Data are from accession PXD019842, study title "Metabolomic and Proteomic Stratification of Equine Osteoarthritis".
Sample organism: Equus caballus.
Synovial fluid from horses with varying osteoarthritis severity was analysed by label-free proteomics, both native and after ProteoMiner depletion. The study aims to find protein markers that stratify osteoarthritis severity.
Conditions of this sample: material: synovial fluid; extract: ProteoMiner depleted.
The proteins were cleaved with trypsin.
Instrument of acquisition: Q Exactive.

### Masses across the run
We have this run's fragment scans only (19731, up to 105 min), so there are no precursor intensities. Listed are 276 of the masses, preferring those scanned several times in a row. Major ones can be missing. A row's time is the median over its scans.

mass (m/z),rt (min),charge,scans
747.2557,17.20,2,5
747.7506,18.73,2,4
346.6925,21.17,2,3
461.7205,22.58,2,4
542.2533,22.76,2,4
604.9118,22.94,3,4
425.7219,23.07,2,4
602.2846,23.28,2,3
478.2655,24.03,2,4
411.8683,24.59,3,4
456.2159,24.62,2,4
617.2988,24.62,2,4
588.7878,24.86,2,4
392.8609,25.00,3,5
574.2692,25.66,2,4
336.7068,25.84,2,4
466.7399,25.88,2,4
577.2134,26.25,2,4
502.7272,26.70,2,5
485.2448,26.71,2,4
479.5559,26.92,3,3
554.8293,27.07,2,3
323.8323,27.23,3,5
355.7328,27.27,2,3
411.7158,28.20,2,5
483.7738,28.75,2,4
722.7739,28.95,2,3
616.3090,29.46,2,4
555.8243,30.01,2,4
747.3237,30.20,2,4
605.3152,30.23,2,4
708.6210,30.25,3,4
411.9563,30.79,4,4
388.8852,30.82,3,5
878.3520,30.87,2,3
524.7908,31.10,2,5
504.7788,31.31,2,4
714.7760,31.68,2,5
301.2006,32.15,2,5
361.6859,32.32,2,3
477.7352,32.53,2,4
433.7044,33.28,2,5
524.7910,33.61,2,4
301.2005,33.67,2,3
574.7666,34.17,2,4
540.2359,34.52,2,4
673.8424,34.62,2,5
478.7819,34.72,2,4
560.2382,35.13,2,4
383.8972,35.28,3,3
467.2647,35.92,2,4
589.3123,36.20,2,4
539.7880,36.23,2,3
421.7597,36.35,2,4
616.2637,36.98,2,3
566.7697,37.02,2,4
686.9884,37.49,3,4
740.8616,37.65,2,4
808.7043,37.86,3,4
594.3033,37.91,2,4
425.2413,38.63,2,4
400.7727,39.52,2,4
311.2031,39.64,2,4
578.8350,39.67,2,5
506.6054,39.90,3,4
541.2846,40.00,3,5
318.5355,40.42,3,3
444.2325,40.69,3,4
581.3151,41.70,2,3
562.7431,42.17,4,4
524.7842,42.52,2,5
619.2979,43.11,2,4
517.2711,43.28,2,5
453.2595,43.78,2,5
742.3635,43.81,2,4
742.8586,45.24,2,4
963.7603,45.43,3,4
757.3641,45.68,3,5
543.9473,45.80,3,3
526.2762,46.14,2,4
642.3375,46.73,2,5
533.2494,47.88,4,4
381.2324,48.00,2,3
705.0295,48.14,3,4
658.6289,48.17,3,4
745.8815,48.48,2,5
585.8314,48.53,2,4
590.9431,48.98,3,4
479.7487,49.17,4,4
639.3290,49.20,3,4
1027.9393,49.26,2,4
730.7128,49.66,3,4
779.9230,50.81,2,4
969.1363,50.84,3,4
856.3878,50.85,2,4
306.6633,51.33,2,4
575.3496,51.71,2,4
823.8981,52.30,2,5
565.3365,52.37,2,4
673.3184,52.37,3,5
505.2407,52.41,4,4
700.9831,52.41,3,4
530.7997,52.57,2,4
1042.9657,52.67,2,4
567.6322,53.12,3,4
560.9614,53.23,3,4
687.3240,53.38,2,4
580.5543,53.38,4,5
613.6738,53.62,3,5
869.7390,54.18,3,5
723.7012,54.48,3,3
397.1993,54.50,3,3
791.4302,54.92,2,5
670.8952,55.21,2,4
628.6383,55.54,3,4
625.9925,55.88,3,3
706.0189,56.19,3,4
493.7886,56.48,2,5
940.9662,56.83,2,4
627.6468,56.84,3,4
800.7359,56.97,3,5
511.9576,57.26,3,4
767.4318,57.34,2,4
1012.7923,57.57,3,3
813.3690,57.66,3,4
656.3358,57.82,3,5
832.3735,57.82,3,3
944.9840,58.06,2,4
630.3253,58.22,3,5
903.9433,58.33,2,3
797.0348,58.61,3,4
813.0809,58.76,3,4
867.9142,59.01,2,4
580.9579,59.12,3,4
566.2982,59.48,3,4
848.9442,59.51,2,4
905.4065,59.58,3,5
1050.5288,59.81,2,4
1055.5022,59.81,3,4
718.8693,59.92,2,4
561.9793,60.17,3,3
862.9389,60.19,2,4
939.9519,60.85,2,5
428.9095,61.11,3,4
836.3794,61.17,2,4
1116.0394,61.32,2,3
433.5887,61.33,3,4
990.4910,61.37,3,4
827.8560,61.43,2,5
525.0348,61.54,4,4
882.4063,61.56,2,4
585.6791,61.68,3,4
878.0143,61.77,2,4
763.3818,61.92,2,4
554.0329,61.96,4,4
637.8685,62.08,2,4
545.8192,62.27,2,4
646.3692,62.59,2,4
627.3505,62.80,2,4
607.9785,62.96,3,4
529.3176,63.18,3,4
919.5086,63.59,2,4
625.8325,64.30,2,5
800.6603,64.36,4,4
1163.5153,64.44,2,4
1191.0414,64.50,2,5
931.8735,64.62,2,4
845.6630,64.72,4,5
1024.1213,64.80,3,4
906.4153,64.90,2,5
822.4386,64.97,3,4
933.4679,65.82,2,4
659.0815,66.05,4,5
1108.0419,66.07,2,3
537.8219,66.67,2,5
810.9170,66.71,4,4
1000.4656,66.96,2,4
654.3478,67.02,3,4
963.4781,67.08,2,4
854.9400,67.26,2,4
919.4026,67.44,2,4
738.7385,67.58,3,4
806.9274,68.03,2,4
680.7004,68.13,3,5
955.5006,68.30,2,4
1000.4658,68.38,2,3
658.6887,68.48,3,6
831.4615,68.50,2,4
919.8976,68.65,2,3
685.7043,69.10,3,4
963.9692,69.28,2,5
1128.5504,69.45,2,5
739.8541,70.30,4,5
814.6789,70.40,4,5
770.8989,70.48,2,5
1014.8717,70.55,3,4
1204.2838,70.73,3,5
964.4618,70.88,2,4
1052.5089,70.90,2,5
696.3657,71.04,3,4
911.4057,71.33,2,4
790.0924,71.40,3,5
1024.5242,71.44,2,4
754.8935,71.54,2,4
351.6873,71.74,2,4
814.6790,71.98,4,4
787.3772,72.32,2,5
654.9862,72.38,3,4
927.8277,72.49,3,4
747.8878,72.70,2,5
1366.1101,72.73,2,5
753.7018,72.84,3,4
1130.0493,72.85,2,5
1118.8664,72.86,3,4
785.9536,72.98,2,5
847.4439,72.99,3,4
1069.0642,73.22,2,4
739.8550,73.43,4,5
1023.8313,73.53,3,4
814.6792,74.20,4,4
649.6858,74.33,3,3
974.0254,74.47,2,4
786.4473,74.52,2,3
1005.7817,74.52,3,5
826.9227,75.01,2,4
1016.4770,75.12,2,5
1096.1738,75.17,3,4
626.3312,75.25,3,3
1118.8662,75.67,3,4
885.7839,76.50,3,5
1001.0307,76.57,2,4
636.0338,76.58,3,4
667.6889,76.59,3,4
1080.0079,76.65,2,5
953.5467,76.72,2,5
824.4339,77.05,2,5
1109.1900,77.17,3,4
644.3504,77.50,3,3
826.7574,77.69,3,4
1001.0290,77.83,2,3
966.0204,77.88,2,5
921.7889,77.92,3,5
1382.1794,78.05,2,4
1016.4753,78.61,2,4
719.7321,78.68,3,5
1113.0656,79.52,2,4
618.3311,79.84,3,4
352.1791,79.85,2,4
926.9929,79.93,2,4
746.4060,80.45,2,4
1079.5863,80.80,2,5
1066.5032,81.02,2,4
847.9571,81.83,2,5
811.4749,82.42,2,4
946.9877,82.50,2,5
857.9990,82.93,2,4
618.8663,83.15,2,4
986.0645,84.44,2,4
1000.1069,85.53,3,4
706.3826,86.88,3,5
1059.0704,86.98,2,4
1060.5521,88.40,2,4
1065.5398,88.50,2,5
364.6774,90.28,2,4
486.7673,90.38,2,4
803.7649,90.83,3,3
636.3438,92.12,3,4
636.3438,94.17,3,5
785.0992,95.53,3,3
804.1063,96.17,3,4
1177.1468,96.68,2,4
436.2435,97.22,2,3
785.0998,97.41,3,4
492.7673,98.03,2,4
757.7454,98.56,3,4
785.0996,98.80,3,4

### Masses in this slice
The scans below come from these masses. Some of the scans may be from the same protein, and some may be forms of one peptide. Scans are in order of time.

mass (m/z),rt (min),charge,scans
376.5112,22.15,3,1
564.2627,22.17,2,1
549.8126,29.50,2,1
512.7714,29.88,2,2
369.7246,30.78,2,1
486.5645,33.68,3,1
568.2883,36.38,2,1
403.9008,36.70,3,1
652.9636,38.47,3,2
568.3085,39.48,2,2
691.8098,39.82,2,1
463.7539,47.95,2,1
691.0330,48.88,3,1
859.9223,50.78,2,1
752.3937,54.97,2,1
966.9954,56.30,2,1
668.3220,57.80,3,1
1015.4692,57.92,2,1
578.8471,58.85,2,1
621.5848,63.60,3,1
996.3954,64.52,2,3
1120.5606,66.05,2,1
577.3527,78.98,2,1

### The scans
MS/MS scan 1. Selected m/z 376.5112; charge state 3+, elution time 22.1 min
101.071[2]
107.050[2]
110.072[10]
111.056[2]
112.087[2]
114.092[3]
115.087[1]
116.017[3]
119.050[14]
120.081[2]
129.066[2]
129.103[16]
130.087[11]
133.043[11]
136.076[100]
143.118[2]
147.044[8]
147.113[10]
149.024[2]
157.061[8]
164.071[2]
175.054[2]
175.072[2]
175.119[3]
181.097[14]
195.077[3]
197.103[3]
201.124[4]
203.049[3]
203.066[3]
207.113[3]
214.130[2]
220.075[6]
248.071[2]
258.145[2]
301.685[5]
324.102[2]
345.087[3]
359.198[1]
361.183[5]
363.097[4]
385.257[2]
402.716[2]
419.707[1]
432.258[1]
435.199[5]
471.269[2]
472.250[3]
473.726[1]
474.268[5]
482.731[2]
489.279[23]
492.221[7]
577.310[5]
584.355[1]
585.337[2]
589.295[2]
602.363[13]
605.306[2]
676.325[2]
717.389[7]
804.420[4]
Marked peaks: 147.113 [y1 +K] | 432.258 [y3 +RE] | 489.279 [y4 +G] | 602.363 [y5 +I] | 301.685 [y5^2] | 717.389 [y6 +D] | 359.198 [y6^2] | 804.420 [y7 +S] | 402.716 [y7^2] | 482.731 [y8^2 +C[Carbamidomethyl]] | 324.102 [b2 +YC[Carbamidomethyl]] | 129.103 [y1-18] | 130.087 [y1-17] | 258.145 [y2-18] | 471.269 [y4-18] | 472.250 [y4-17] | 584.355 [y5-18] | 585.337 [y5-17] | 473.726 [y8-18^2] | 175.072 [int(SD-28)] | 203.066 [int(SD)] | 214.130 [int(GR)] | 220.075 [int(C[Carbamidomethyl]S-28)] | 248.071 [int(C[Carbamidomethyl]S)] | 345.087 [int(C[Carbamidomethyl]SD-18)] | 363.097 [int(C[Carbamidomethyl]SD)] | 112.087 [Imm-R-17] | 133.043 [Imm-C(cam)] | 136.076 [Imm-Y]
Putative peptide: YC[Carbamidomethyl]SDIGREK, probability 99%
From: Interferon-induced very large GTPase 1 (A0A3Q2GUH9)

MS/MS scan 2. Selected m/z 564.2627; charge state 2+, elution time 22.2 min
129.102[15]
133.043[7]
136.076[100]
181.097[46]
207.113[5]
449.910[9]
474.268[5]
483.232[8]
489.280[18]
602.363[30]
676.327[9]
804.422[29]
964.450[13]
The same neutral mass as scan 1, in a different charge state and at about the same time. Shared peaks include that scan's y4, y5 and y7.
Marked peaks: 489.280 [y4] | 602.363 [y5 +I] | 804.422 [y7 +SD] | 964.450 [y8 +C[Carbamidomethyl]] | 129.102 [y1-18] | 133.043 [Imm-C(cam)] | 136.076 [Imm-Y]
Putative peptide: YC[Carbamidomethyl]SDIGREK, probability 99%
From: Interferon-induced very large GTPase 1 (A0A3Q2GUH9)

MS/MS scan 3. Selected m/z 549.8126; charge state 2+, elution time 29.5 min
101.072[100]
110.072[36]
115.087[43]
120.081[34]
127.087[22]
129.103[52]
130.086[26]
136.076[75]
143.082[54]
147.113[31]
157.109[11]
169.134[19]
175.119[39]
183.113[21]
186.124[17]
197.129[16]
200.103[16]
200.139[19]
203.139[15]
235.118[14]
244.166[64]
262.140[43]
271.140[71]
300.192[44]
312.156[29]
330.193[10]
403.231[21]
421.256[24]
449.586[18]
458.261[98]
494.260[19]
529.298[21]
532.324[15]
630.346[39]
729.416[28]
Marked peaks: 147.113 [y1 +K] | 262.140 [y2 +D] | 458.261 [y4 +PV] | 529.298 [y5 +A] | 630.346 [y6 +T] | 729.416 [y7 +V] | 143.082 [b2 +AA] | 271.140 [b3 +Q] | 129.103 [y1-18] | 130.086 [y1-17] | 115.087 [a2] | 300.192 [int(VVT)] | 312.156 [int(PVD)] | 101.072 [Imm-Q]
Putative peptide: AAQVVTAPVDK, probability 99%
From: Caspase 10 (CASP10, A0A9L0RTV8)

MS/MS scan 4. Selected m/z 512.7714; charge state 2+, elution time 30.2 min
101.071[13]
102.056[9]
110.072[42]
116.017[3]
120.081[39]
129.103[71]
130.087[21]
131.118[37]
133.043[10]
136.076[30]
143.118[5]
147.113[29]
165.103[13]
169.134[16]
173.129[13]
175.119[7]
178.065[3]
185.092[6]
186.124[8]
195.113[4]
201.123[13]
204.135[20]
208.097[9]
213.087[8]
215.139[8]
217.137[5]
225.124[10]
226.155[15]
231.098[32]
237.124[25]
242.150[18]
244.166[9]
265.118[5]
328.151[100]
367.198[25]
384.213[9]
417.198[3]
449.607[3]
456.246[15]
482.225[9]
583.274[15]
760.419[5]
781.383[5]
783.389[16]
Marked peaks: 147.113 [y1 +K] | 204.135 [y2 +G] | 367.198 [y3 +Y] | 482.225 [y4 +D] | 583.274 [y5 +T] | 783.389 [y7 +TV] | 242.150 [b2 +LQ] | 129.103 [y1-18] | 130.087 [y1-17] | 186.124 [y2-18] | 225.124 [b2-17] | 417.198 [int(TVTD)] | 101.071 [Imm-Q] | 136.076 [Imm-Y]
Putative peptide: LQTVTDYGK, probability 99%
From: Apolipoprotein A-II (APOA2, P83704)

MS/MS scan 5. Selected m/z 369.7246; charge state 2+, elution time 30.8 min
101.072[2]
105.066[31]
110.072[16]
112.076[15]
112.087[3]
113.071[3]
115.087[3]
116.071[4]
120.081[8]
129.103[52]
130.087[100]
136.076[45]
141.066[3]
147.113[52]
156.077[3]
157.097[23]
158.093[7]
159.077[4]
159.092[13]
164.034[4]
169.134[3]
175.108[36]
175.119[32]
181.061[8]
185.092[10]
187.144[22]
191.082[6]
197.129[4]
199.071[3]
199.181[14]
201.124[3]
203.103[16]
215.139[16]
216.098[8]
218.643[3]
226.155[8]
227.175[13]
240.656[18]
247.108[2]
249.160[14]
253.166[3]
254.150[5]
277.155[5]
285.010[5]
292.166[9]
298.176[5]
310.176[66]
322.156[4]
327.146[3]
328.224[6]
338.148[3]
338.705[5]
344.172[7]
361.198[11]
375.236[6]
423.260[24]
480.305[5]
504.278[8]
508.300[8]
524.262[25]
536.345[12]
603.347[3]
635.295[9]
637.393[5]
Marked peaks: 116.071 [y1 +P] | 310.176 [y3 +PP] | 637.393 [y6 +LLT] | 215.139 [b2 +TL] | 328.224 [b3 +L] | 292.166 [y3-18] | 197.129 [b2-18] | 187.144 [a2]
Putative peptide: TLLTPPP, probability 25%; alternatively something unlisted, probability 75%
From: Target of myb1 membrane trafficking protein (TOM1, F6SCH8), if the peptide is right

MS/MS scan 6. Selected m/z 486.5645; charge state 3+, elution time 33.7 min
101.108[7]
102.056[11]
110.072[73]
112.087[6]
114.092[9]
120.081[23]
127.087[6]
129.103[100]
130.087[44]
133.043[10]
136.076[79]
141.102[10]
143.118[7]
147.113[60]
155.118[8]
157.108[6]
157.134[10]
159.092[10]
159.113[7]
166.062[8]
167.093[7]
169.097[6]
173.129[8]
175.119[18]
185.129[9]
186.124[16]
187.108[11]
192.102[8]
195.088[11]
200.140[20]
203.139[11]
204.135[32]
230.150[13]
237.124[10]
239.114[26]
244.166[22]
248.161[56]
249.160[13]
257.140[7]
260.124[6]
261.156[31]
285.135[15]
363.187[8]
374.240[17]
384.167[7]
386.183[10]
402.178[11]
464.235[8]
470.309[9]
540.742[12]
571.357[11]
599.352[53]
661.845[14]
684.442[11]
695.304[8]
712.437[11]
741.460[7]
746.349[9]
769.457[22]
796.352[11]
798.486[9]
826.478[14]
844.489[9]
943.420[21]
Marked peaks: 147.113 [y1 +K] | 248.161 [y2 +T] | 363.187 [y3 +D] | 464.235 [y4 +T] | 695.304 [y6 +C[Carbamidomethyl]A] | 796.352 [y7 +T] | 943.420 [y8 +F] | 540.742 [y9^2 +H] | 129.103 [y1-18] | 130.087 [y1-17] | 230.150 [y2-18] | 249.160 [a2] | 384.167 [int(YTH-18)] | 386.183 [int(THF)] | 402.178 [int(YTH)] | 101.108 [Imm-K] | 110.072 [Imm-H] | 120.081 [Imm-F] | 133.043 [Imm-C(cam)] | 136.076 [Imm-Y]
Putative peptide: IYTHFTC[Carbamidomethyl]ATDTK, probability 99%
From: Guanine nucleotide-binding protein G(i) subunit alpha-2 (GNAI2, A0A9L0TJ76)

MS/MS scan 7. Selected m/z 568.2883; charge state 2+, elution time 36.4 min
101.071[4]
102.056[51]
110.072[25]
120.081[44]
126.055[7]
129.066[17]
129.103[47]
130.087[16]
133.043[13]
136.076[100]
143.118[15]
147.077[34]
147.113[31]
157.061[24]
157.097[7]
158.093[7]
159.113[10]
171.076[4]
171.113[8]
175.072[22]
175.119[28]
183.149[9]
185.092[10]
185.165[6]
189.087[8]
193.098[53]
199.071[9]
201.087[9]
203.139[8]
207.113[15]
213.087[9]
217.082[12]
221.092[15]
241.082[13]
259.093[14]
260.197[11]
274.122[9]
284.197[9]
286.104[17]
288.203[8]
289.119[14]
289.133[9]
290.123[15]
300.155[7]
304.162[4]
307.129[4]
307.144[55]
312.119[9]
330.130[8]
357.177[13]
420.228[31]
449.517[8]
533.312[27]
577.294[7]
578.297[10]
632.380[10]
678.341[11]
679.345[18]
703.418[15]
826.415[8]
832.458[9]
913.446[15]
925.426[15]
Marked peaks: 147.113 [y1 +K] | 307.144 [y2 +C[Carbamidomethyl]] | 420.228 [y3 +L] | 533.312 [y4 +I] | 632.380 [y5 +V] | 703.418 [y6 +A] | 832.458 [y7 +E] | 175.072 [b2 +SS] | 129.103 [y1-18] | 130.087 [y1-17] | 289.133 [y2-18] | 157.061 [b2-18] | 286.104 [b3-18] | 147.077 [a2] | 284.197 [int(AVI)] | 300.155 [int(EAV)] | 312.119 [int(EEA-18)] | 330.130 [int(EEA)] | 102.056 [Imm-E] | 133.043 [Imm-C(cam)]
Putative peptide: SSEEAVILC[Carbamidomethyl]K, probability 99%
From: 26S proteasome non-ATPase regulatory subunit 13 (PSMD13, A0A5F5PPJ1)

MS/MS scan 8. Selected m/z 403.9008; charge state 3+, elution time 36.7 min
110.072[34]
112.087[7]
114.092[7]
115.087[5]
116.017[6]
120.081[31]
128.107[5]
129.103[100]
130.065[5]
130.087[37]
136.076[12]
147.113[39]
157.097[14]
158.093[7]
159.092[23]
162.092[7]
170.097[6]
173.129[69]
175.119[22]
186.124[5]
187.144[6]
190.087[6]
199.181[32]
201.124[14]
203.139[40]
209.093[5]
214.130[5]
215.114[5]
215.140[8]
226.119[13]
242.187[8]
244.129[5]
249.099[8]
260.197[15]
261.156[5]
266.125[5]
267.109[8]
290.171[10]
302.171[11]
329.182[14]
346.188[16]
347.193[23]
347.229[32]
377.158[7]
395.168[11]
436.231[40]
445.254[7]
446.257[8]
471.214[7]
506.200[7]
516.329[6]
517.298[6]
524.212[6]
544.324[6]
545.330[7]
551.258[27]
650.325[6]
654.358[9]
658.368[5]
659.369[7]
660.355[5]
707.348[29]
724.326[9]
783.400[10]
Marked peaks: 147.113 [y1 +K] | 260.197 [y2 +I] | 517.298 [y4 +QE] | 654.358 [y5 +H] | 783.400 [y6 +E] | 129.103 [y1-18] | 130.087 [y1-17] | 242.187 [y2-18] | 199.181 [a2] | 377.158 [int(EHQ-18)] | 395.168 [int(EHQ)] | 524.212 [int(EHQE)] | 110.072 [Imm-H]
Putative peptide: LISIEHQEIK, probability 90%
From: Interferon-induced very large GTPase 1 (A0A3Q2GUH9)

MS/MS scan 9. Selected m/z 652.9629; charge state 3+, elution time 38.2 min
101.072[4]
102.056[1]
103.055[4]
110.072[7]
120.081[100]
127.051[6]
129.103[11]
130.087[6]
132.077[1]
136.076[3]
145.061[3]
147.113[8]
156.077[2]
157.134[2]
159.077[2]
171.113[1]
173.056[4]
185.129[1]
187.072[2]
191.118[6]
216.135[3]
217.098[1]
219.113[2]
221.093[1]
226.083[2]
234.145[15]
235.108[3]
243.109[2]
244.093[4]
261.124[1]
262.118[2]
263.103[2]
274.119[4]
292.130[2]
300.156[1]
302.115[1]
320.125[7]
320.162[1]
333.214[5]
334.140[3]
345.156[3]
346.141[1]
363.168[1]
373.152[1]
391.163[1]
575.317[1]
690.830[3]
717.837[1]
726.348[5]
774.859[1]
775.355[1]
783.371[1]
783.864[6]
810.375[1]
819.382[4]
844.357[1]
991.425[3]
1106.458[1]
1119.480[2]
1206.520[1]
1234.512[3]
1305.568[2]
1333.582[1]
Marked peaks: 147.113 [y1 +K] | 234.145 [y2 +S] | 333.214 [y3 +V] | 575.317 [y5 +NQ] | 690.830 [y12^2] | 726.348 [y13^2 +A] | 783.864 [y14^2 +D] | 819.382 [y15^2 +A] | 173.056 [b2 +GD] | 320.125 [b3 +F] | 391.163 [b4 +A] | 129.103 [y1-18] | 130.087 [y1-17] | 216.135 [y2-18] | 717.837 [y13-17^2] | 774.859 [y14-18^2] | 775.355 [y14-17^2] | 810.375 [y15-18^2] | 302.115 [b3-18] | 373.152 [b4-18] | 145.061 [a2] | 292.130 [a3] | 363.168 [a4] | 159.077 [int(AD-28)] | 187.072 [int(AD)] | 191.118 [int(FA-28)] | 219.113 [int(FA)] | 235.108 [int(DF-28)] | 243.109 [int(NQ)] | 244.093 [int(DAG)] | 262.118 [int(FN)] | 263.103 [int(DF)] | 334.140 [int(DFA)] | 101.072 [Imm-Q] | 120.081 [Imm-F]
Putative peptide: GDFADAGN[Deamidated]RDNTFNQVSK, probability 40%; alternatively GDFADAGNRDN[Deamidated]TFNQVSK, probability 35%; alternatively GDFADAGNRDNTFN[Deamidated]QVSK, probability 10%; alternatively GDFADAGNRDNTFNQ[Deamidated]VSK, probability 10%
The fragments leave the site open.
From: Fibrinogen alpha chain (FGA, A0A3Q2HTG2)

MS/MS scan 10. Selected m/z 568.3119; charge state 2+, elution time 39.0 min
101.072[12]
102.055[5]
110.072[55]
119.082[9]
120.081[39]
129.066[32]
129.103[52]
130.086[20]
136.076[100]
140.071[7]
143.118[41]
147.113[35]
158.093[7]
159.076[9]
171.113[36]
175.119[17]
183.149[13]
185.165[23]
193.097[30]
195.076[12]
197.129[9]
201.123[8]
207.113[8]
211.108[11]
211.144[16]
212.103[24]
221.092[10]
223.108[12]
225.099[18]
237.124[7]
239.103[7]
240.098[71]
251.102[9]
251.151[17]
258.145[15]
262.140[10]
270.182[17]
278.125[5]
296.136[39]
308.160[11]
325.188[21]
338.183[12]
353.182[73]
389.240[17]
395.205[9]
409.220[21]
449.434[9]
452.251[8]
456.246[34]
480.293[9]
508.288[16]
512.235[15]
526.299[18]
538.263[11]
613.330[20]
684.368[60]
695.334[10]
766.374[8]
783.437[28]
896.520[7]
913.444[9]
Marked peaks: 147.113 [y1 +K] | 389.240 [y3 +LE] | 526.299 [y4 +H] | 613.330 [y5 +S] | 684.368 [y6 +A] | 783.437 [y7 +V] | 896.520 [y8 +L] | 240.098 [b2 +[Gln->pyro-Glu]-QQ] | 353.182 [b3 +L] | 452.251 [b4 +V] | 129.103 [y1-18] | 130.086 [y1-17] | 258.145 [y2-18] | 508.288 [y4-18] | 212.103 [a2] | 325.188 [a3] | 278.125 [int(ASH-18)] | 296.136 [int(ASH)] | 338.183 [int(SHL)] | 395.205 [int(VASH)] | 409.220 [int(ASHL)] | 101.072 [Imm-Q] | 102.055 [Imm-E] | 110.072 [Imm-H]
Putative peptide: [Gln->pyro-Glu]-QQLVASHLEK, probability 99%
From: Dynactin subunit 2 (DCTN2, A0A9L0T5N9)

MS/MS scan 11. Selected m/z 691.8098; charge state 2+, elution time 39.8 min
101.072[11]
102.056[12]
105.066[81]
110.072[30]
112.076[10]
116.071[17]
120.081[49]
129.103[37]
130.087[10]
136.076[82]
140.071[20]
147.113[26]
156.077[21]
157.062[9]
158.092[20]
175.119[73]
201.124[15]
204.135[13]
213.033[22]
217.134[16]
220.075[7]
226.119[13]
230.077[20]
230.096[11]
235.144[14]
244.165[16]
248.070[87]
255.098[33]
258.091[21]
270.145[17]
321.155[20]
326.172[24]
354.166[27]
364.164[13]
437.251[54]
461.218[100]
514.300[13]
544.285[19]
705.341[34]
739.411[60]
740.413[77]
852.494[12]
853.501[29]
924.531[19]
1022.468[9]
Marked peaks: 147.113 [y1 +K] | 204.135 [y2 +G] | 364.164 [y3 +C[Carbamidomethyl]] | 461.218 [y4 +P] | 705.341 [y6 +PF] | 1022.468 [y9 +STE] | 248.070 [b2 +SC[Carbamidomethyl]] | 129.103 [y1-18] | 130.087 [y1-17] | 220.075 [a2] | 102.056 [Imm-E] | 120.081 [Imm-F]
Putative peptide: SC[Carbamidomethyl]ISTEPFPC[Carbamidomethyl]GK, probability 99%
From: Coagulation factor X (F10, F6TDH5)

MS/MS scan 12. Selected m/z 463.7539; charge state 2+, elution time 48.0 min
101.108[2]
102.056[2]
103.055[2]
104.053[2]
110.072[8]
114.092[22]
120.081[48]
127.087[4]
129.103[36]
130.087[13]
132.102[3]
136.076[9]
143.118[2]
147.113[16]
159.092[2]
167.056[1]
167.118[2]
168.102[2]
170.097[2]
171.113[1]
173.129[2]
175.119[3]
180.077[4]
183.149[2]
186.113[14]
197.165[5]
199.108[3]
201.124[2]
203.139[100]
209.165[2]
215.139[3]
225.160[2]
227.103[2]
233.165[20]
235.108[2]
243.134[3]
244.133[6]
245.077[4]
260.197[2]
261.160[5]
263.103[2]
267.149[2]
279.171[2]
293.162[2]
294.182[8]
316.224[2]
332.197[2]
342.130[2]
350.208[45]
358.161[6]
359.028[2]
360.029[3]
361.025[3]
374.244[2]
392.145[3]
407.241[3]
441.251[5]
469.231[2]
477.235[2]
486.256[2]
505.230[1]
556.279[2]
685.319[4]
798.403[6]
Marked peaks: 147.113 [y1 +K] | 294.182 [y2 +F] | 441.251 [y3 +F] | 556.279 [y4 +D] | 685.319 [y5 +E] | 798.403 [y6 +L] | 486.256 [b4] | 129.103 [y1-18] | 130.087 [y1-17] | 225.160 [b2-17] | 469.231 [b4-17] | 101.108 [a1] | 358.161 [int(LED)] | 392.145 [int(EDF)] | 505.230 [int(LEDF)] | 102.056 [Imm-E] | 120.081 [Imm-F]
Putative peptide: KLEDFFK, probability 99%
From: Sorting nexin (SNX6, A0A9L0T431)

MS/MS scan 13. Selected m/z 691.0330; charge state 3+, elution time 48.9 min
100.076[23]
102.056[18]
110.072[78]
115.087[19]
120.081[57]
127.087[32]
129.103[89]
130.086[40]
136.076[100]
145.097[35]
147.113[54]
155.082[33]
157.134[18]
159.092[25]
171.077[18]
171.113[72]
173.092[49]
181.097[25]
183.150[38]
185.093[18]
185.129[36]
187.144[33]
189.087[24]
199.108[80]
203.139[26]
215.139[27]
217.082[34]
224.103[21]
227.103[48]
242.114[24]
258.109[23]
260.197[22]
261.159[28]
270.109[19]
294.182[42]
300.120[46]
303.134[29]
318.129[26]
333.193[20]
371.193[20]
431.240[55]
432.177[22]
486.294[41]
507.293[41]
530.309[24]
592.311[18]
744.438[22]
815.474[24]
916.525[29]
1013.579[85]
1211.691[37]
Marked peaks: 147.113 [y1 +K] | 294.182 [y2 +F] | 431.240 [y3 +H] | 530.309 [y4 +V] | 744.438 [y6 +TI] | 815.474 [y7 +A] | 916.525 [y8 +T] | 1013.579 [y9 +P] | 507.293 [y9^2] | 173.092 [b2 +AT] | 129.103 [y1-18] | 130.086 [y1-17] | 155.082 [b2-18] | 242.114 [b3-18] | 145.097 [a2] | 258.109 [int(AAD)] | 300.120 [int(TSE-18)] | 318.129 [int(TSE)] | 371.193 [int(LAAD)] | 102.056 [Imm-E] | 110.072 [Imm-H] | 120.081 [Imm-F]
Putative peptide: ATSETLAADPTPTATIVHFK, probability 99%
From: Tensin 1 (TNS1, A0A3Q2H7S4)

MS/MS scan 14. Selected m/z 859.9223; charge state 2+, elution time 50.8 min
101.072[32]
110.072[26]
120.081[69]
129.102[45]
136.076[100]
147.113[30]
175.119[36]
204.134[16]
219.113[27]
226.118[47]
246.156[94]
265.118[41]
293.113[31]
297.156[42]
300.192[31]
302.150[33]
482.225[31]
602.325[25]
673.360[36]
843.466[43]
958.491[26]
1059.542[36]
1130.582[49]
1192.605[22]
Marked peaks: 175.119 [y1 +R] | 246.156 [y2 +A] | 602.325 [y6] | 673.360 [y7 +A] | 843.466 [y9 +GL] | 958.491 [y10 +D] | 1059.542 [y11 +T] | 1130.582 [y12 +A] | 293.113 [b2 +YE] | 265.118 [a2] | 226.118 [int(PQ)] | 297.156 [int(APQ)] | 101.072 [Imm-Q] | 136.076 [Imm-Y]
Putative peptide: YEAPQATDGLAGALDAR, probability 99%
From: Target of myb1 membrane trafficking protein (TOM1, F6SCH8)

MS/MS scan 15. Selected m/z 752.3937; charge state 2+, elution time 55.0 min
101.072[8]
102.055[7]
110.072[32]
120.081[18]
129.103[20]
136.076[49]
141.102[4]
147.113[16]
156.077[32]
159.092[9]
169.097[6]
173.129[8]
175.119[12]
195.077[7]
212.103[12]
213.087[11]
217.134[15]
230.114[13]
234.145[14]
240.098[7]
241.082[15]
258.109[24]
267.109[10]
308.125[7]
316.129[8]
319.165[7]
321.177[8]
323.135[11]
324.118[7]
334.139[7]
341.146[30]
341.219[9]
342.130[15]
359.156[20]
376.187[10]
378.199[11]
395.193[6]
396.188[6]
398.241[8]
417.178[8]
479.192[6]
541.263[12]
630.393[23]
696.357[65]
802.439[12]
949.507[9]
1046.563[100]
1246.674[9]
Marked peaks: 175.119 [y1 +R] | 630.393 [y6] | 802.439 [y8 +GD] | 949.507 [y9 +F] | 1046.563 [y10 +P] | 1246.674 [y12 +TV] | 258.109 [b2 +QE] | 359.156 [b3 +T] | 240.098 [b2-18] | 241.082 [b2-17] | 341.146 [b3-18] | 342.130 [b3-17] | 101.072 [a1] | 230.114 [a2] | 417.178 [int(PFGD)] | 102.055 [Imm-E] | 120.081 [Imm-F]
Putative peptide: QETVPFGDAVLATR, probability 99%
From: Glutamine-dependent NAD(+) synthetase (NADSYN1, A0A9L0SXH4)

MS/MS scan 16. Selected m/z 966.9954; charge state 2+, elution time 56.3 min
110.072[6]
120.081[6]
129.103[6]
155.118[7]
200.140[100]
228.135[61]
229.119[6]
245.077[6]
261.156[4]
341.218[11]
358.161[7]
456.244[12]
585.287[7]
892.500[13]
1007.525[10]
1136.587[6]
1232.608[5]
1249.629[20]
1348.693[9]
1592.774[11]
Marked peaks: 261.156 [y2 +NK] | 892.500 [y7] | 1007.525 [y8 +D] | 1249.629 [y10 +NQ] | 1348.693 [y11 +V] | 1592.774 [y13 +DE] | 228.135 [b2 +[Carbamidomethyl]-GL] | 341.218 [b3 +I] | 456.244 [b4 +D] | 585.287 [b5 +E] | 129.103 [y1-18] | 1232.608 [y10-17] | 200.140 [a2] | 229.119 [int(ID)] | 245.077 [int(DE)] | 358.161 [int(IDE)] | 120.081 [Imm-F]
Putative peptide: [Carbamidomethyl]-GLIDEVNQDFTNRINK, probability 70%; alternatively something unlisted, probability 30%
From: Fibrinogen alpha chain (FGA, A0A3Q2HTG2), if the peptide is right

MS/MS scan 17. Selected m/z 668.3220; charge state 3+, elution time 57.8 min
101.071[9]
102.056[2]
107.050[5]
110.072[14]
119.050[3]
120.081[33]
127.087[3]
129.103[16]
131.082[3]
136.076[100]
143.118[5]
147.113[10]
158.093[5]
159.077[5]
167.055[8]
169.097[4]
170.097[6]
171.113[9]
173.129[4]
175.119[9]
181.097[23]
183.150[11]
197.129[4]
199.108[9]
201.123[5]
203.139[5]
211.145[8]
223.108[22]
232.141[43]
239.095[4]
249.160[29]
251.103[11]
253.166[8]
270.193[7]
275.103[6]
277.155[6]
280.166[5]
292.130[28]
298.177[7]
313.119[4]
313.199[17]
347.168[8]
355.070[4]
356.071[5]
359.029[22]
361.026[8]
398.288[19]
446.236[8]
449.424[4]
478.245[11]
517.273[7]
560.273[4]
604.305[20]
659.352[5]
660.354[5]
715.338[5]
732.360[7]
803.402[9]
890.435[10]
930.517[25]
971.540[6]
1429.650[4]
Marked peaks: 175.119 [y1 +R] | 232.141 [y2 +G] | 347.168 [y3 +D] | 446.236 [y4 +V] | 517.273 [y5 +A] | 604.305 [y6 +S] | 732.360 [y7 +Q] | 803.402 [y8 +A] | 890.435 [y9 +S] | 277.155 [b2 +YI] | 158.093 [y1-17] | 715.338 [y7-17] | 249.160 [a2] | 131.082 [int(SA-28)] | 143.118 [int(AV-28)] | 159.077 [int(SA)] | 171.113 [int(AV)] | 173.129 [int(TV-28)] | 181.097 [int(PT-18)] | 183.150 [int(IP-28)] | 199.108 [int(PT)] | 201.123 [int(TV)] | 211.145 [int(IP)] | 223.108 [int(YS-28)] | 251.103 [int(YS)] | 280.166 [int(PTV-18)] | 298.177 [int(PTV)] | 560.273 [int(PTVFD)] | 101.071 [Imm-Q] | 120.081 [Imm-F] | 136.076 [Imm-Y]
Putative peptide: YIPTVFDNYSAQSAVDGR, probability 99%
From: Rho-related GTP-binding protein RhoG (RHOG, A0A9L0SPL0)

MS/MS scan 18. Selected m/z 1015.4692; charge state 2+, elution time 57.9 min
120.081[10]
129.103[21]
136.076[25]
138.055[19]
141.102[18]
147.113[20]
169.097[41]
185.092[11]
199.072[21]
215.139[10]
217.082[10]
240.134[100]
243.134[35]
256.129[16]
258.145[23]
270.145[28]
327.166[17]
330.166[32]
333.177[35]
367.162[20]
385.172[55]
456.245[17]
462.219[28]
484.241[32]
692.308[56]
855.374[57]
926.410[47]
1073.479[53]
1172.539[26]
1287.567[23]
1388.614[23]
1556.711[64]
Marked peaks: 147.113 [y1 +K] | 333.177 [y3 +GE] | 462.219 [y4 +E] | 692.308 [y6 +TE] | 855.374 [y7 +Y] | 926.410 [y8 +A] | 1073.479 [y9 +F] | 1172.539 [y10 +V] | 1287.567 [y11 +D] | 1388.614 [y12 +T] | 1556.711 [y14 +PA] | 258.145 [b3 +GSL] | 129.103 [y1-18] | 240.134 [b3-18] | 141.102 [int(PA-28)] | 169.097 [int(PA)] | 185.092 [int(SP)] | 199.072 [int(ES-18)] | 215.139 [int(LE-28)] | 217.082 [int(ES)] | 243.134 [int(LE)] | 256.129 [int(SPA)] | 270.145 [int(PAT)] | 330.166 [int(SLE)] | 385.172 [int(ESPA)] | 484.241 [int(PATDV)] | 120.081 [Imm-F] | 136.076 [Imm-Y]
Putative peptide: GSLESPATDVFAYTEEGEK, probability 99%
From: Proteasome 26S subunit, non-ATPase 12 (PSMD12, F6PY78)

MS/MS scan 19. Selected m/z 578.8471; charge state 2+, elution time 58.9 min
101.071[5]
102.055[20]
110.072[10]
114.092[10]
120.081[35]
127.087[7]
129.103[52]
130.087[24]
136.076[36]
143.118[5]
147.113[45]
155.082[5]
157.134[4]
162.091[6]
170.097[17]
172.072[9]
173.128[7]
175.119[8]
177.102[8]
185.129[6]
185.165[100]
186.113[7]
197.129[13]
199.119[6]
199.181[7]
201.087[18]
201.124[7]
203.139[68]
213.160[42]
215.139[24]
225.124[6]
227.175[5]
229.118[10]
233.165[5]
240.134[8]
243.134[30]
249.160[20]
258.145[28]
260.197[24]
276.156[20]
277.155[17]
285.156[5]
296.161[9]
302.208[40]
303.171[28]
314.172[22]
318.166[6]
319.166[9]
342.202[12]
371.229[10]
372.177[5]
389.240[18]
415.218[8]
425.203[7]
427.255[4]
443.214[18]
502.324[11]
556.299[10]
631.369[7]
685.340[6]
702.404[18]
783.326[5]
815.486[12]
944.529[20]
Marked peaks: 147.113 [y1 +K] | 260.197 [y2 +L] | 389.240 [y3 +E] | 502.324 [y4 +L] | 631.369 [y5 +E] | 702.404 [y6 +A] | 815.486 [y7 +L] | 944.529 [y8 +E] | 213.160 [b2 +LV] | 342.202 [b3 +E] | 129.103 [y1-18] | 130.087 [y1-17] | 371.229 [y3-18] | 185.165 [a2] | 296.161 [int(ELA-18)] | 314.172 [int(ELA)] | 372.177 [int(ELE)] | 427.255 [int(LAEL)] | 443.214 [int(ELAE)] | 102.055 [Imm-E]
Putative peptide: LVELAELELK, probability 99%
From: Sorting nexin (SNX6, A0A9L0T431)

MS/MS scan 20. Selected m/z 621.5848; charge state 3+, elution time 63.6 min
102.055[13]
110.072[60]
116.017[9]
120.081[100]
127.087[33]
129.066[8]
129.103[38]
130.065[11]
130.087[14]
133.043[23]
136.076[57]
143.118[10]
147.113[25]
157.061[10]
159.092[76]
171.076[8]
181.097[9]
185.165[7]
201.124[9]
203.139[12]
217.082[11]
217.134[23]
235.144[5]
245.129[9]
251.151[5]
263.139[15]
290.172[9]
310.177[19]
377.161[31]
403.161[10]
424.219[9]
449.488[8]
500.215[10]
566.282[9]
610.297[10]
Marked peaks: 147.113 [y1 +K] | 310.177 [y2 +Y] | 424.219 [y3 +N] | 610.297 [y4 +W] | 217.082 [b2 +TD] | 403.161 [b3 +W] | 500.215 [b4 +P] | 129.103 [y1-18] | 130.087 [y1-17] | 217.134 [int(PF-28)] | 245.129 [int(PF)] | 102.055 [Imm-E] | 120.081 [Imm-F] | 133.043 [Imm-C(cam)] | 136.076 [Imm-Y] | 159.092 [Imm-W]
Putative peptide: TDWPFC[Carbamidomethyl]SDEDWNYK, probability 99%
From: Fibrinogen alpha chain (FGA, A0A3Q2HTG2)

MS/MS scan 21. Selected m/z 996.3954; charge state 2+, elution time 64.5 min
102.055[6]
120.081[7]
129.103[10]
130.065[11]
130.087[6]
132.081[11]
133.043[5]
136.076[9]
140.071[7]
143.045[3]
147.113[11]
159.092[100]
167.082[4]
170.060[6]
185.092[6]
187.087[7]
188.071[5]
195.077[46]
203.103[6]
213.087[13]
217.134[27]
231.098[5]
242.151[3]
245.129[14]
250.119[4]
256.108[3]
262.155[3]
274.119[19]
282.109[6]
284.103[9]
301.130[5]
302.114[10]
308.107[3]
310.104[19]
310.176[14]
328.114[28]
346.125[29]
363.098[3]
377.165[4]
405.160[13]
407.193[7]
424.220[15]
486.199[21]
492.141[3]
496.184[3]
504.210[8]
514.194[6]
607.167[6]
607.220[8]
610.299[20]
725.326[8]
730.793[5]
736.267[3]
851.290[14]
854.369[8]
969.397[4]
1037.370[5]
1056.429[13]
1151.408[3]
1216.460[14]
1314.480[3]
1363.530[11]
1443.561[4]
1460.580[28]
Compared with scan 20, this peptide measures about 129.04 Da heavier. The peaks in common include that scan's y1, y2, y3 and y4. Shifted by that mass: that scan's b2 to 346.125 (b3 here).
Marked peaks: 147.113 [y1 +K] | 310.176 [y2 +Y] | 424.220 [y3 +N] | 610.299 [y4 +W] | 725.326 [y5 +D] | 854.369 [y6 +E] | 969.397 [y7 +D] | 1056.429 [y8 +S] | 1216.460 [y9 +C[Carbamidomethyl]] | 1363.530 [y10 +F] | 1460.580 [y11 +P] | 730.793 [y11^2] | 231.098 [b2 +ET] | 346.125 [b3 +D] | 129.103 [y1-18] | 130.087 [y1-17] | 407.193 [y3-17] | 1443.561 [y11-17] | 213.087 [b2-18] | 328.114 [b3-18] | 514.194 [b4-18] | 102.055 [a1] | 203.103 [a2] | 217.134 [int(PF-28)] | 245.129 [int(PF)] | 274.119 [int(DW-28)] | 301.130 [int(WN)] | 302.114 [int(DW)] | 308.107 [int(FC[Carbamidomethyl])] | 363.098 [int(C[Carbamidomethyl]SD)] | 405.160 [int(PFC[Carbamidomethyl])] | 492.141 [int(C[Carbamidomethyl]SDE)] | 607.220 [int(PFC[Carbamidomethyl]SD)] | 120.081 [Imm-F] | 133.043 [Imm-C(cam)] | 136.076 [Imm-Y] | 159.092 [Imm-W]
Putative peptide: ETDWPFC[Carbamidomethyl]SDEDWNYK, probability 99%
From: Fibrinogen alpha chain (FGA, A0A3Q2HTG2)

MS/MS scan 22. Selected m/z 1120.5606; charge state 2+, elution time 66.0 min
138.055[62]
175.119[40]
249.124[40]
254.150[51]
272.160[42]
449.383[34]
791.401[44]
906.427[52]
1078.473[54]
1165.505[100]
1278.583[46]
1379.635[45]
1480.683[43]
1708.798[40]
Marked peaks: 175.119 [y1 +R] | 791.401 [y7] | 906.427 [y8 +D] | 1078.473 [y10 +GD] | 1165.505 [y11 +S] | 1278.583 [y12 +L] | 1379.635 [y13 +T] | 1480.683 [y14 +T] | 1708.798 [y16 +DL] | 272.160 [b3 +AVT] | 254.150 [b3-18] | 249.124 [int(TF)]
Putative peptide: AVTFIDLTTLSGDDTSSNVQR, probability 99%
From: Deoxyribose-phosphate aldolase (DERA, A0A3Q2HI48)

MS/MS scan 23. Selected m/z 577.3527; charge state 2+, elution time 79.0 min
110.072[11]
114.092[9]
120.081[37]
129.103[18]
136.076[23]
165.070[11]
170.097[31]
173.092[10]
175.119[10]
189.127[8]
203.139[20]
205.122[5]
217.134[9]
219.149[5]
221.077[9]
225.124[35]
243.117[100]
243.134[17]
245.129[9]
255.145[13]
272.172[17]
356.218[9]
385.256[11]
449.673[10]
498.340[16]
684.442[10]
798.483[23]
Marked peaks: 175.119 [y1 +R] | 272.172 [y2 +P] | 385.256 [y3 +L] | 498.340 [y4 +L] | 684.442 [y6 +SV] | 798.483 [y7 +N] | 243.134 [b2 +[Acetyl]-SL] | 356.218 [b3 +L] | 255.145 [y2-17] | 225.124 [b2-18]
Putative peptide: [Acetyl]-SLLNSVLLPR, probability 99%
From: 1-phosphatidylinositol 4,5-bisphosphate phosphodiesterase (PLCB2, A0A5F5PVV9)

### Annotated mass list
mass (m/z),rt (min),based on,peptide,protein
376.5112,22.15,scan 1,YC[Carbamidomethyl]SDIGREK,Interferon-induced very large GTPase 1 (A0A3Q2GUH9)
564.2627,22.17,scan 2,YC[Carbamidomethyl]SDIGREK,Interferon-induced very large GTPase 1 (A0A3Q2GUH9)
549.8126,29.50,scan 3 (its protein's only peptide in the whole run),AAQVVTAPVDK,CASP10 (rests on one peptide)
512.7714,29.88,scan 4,LQTVTDYGK,APOA2
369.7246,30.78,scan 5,TLLTPPP (only a guess),"TOM1, if the peptide is right"
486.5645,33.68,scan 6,IYTHFTC[Carbamidomethyl]ATDTK,GNAI2
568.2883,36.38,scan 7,SSEEAVILC[Carbamidomethyl]K,PSMD13
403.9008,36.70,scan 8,LISIEHQEIK,Interferon-induced very large GTPase 1 (A0A3Q2GUH9)
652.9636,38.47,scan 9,GDFADAGN[Deamidated]RDNTFNQVSK (site uncertain),FGA
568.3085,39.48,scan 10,[Gln->pyro-Glu]-QQLVASHLEK,DCTN2
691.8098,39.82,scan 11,SC[Carbamidomethyl]ISTEPFPC[Carbamidomethyl]GK,F10
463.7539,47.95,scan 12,KLEDFFK,SNX6
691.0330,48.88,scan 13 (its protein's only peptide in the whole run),ATSETLAADPTPTATIVHFK,TNS1 (rests on one peptide)
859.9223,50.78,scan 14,YEAPQATDGLAGALDAR,TOM1
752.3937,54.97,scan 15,QETVPFGDAVLATR,NADSYN1
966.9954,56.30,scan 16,[Carbamidomethyl]-GLIDEVNQDFTNRINK (uncertain),"FGA, if the peptide is right"
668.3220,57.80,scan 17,YIPTVFDNYSAQSAVDGR,RHOG
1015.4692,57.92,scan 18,GSLESPATDVFAYTEEGEK,PSMD12
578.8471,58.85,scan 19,LVELAELELK,SNX6
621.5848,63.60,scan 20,TDWPFC[Carbamidomethyl]SDEDWNYK,FGA
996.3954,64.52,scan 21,ETDWPFC[Carbamidomethyl]SDEDWNYK,FGA
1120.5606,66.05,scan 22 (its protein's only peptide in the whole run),AVTFIDLTTLSGDDTSSNVQR,DERA (rests on one peptide)
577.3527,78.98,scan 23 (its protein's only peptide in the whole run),[Acetyl]-SLLNSVLLPR,PLCB2 (rests on one peptide)

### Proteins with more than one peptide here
- Scans 1, 2 and 8: 2 peptides of Interferon-induced very large GTPase 1 (A0A3Q2GUH9). These scans cover residues 62-70 and 126-135 of its 319 residues.
- Scans 9, 20 and 21: 3 peptides of Fibrinogen alpha chain (FGA, A0A3Q2HTG2). These scans cover residues 46-60 and 112-129 of its 733 residues. Scan 16 may belong here too.
- Scans 12 and 19: 2 peptides of Sorting nexin (SNX6, A0A9L0T431). These scans cover residues 183-189 and 377-386 of its 394 residues.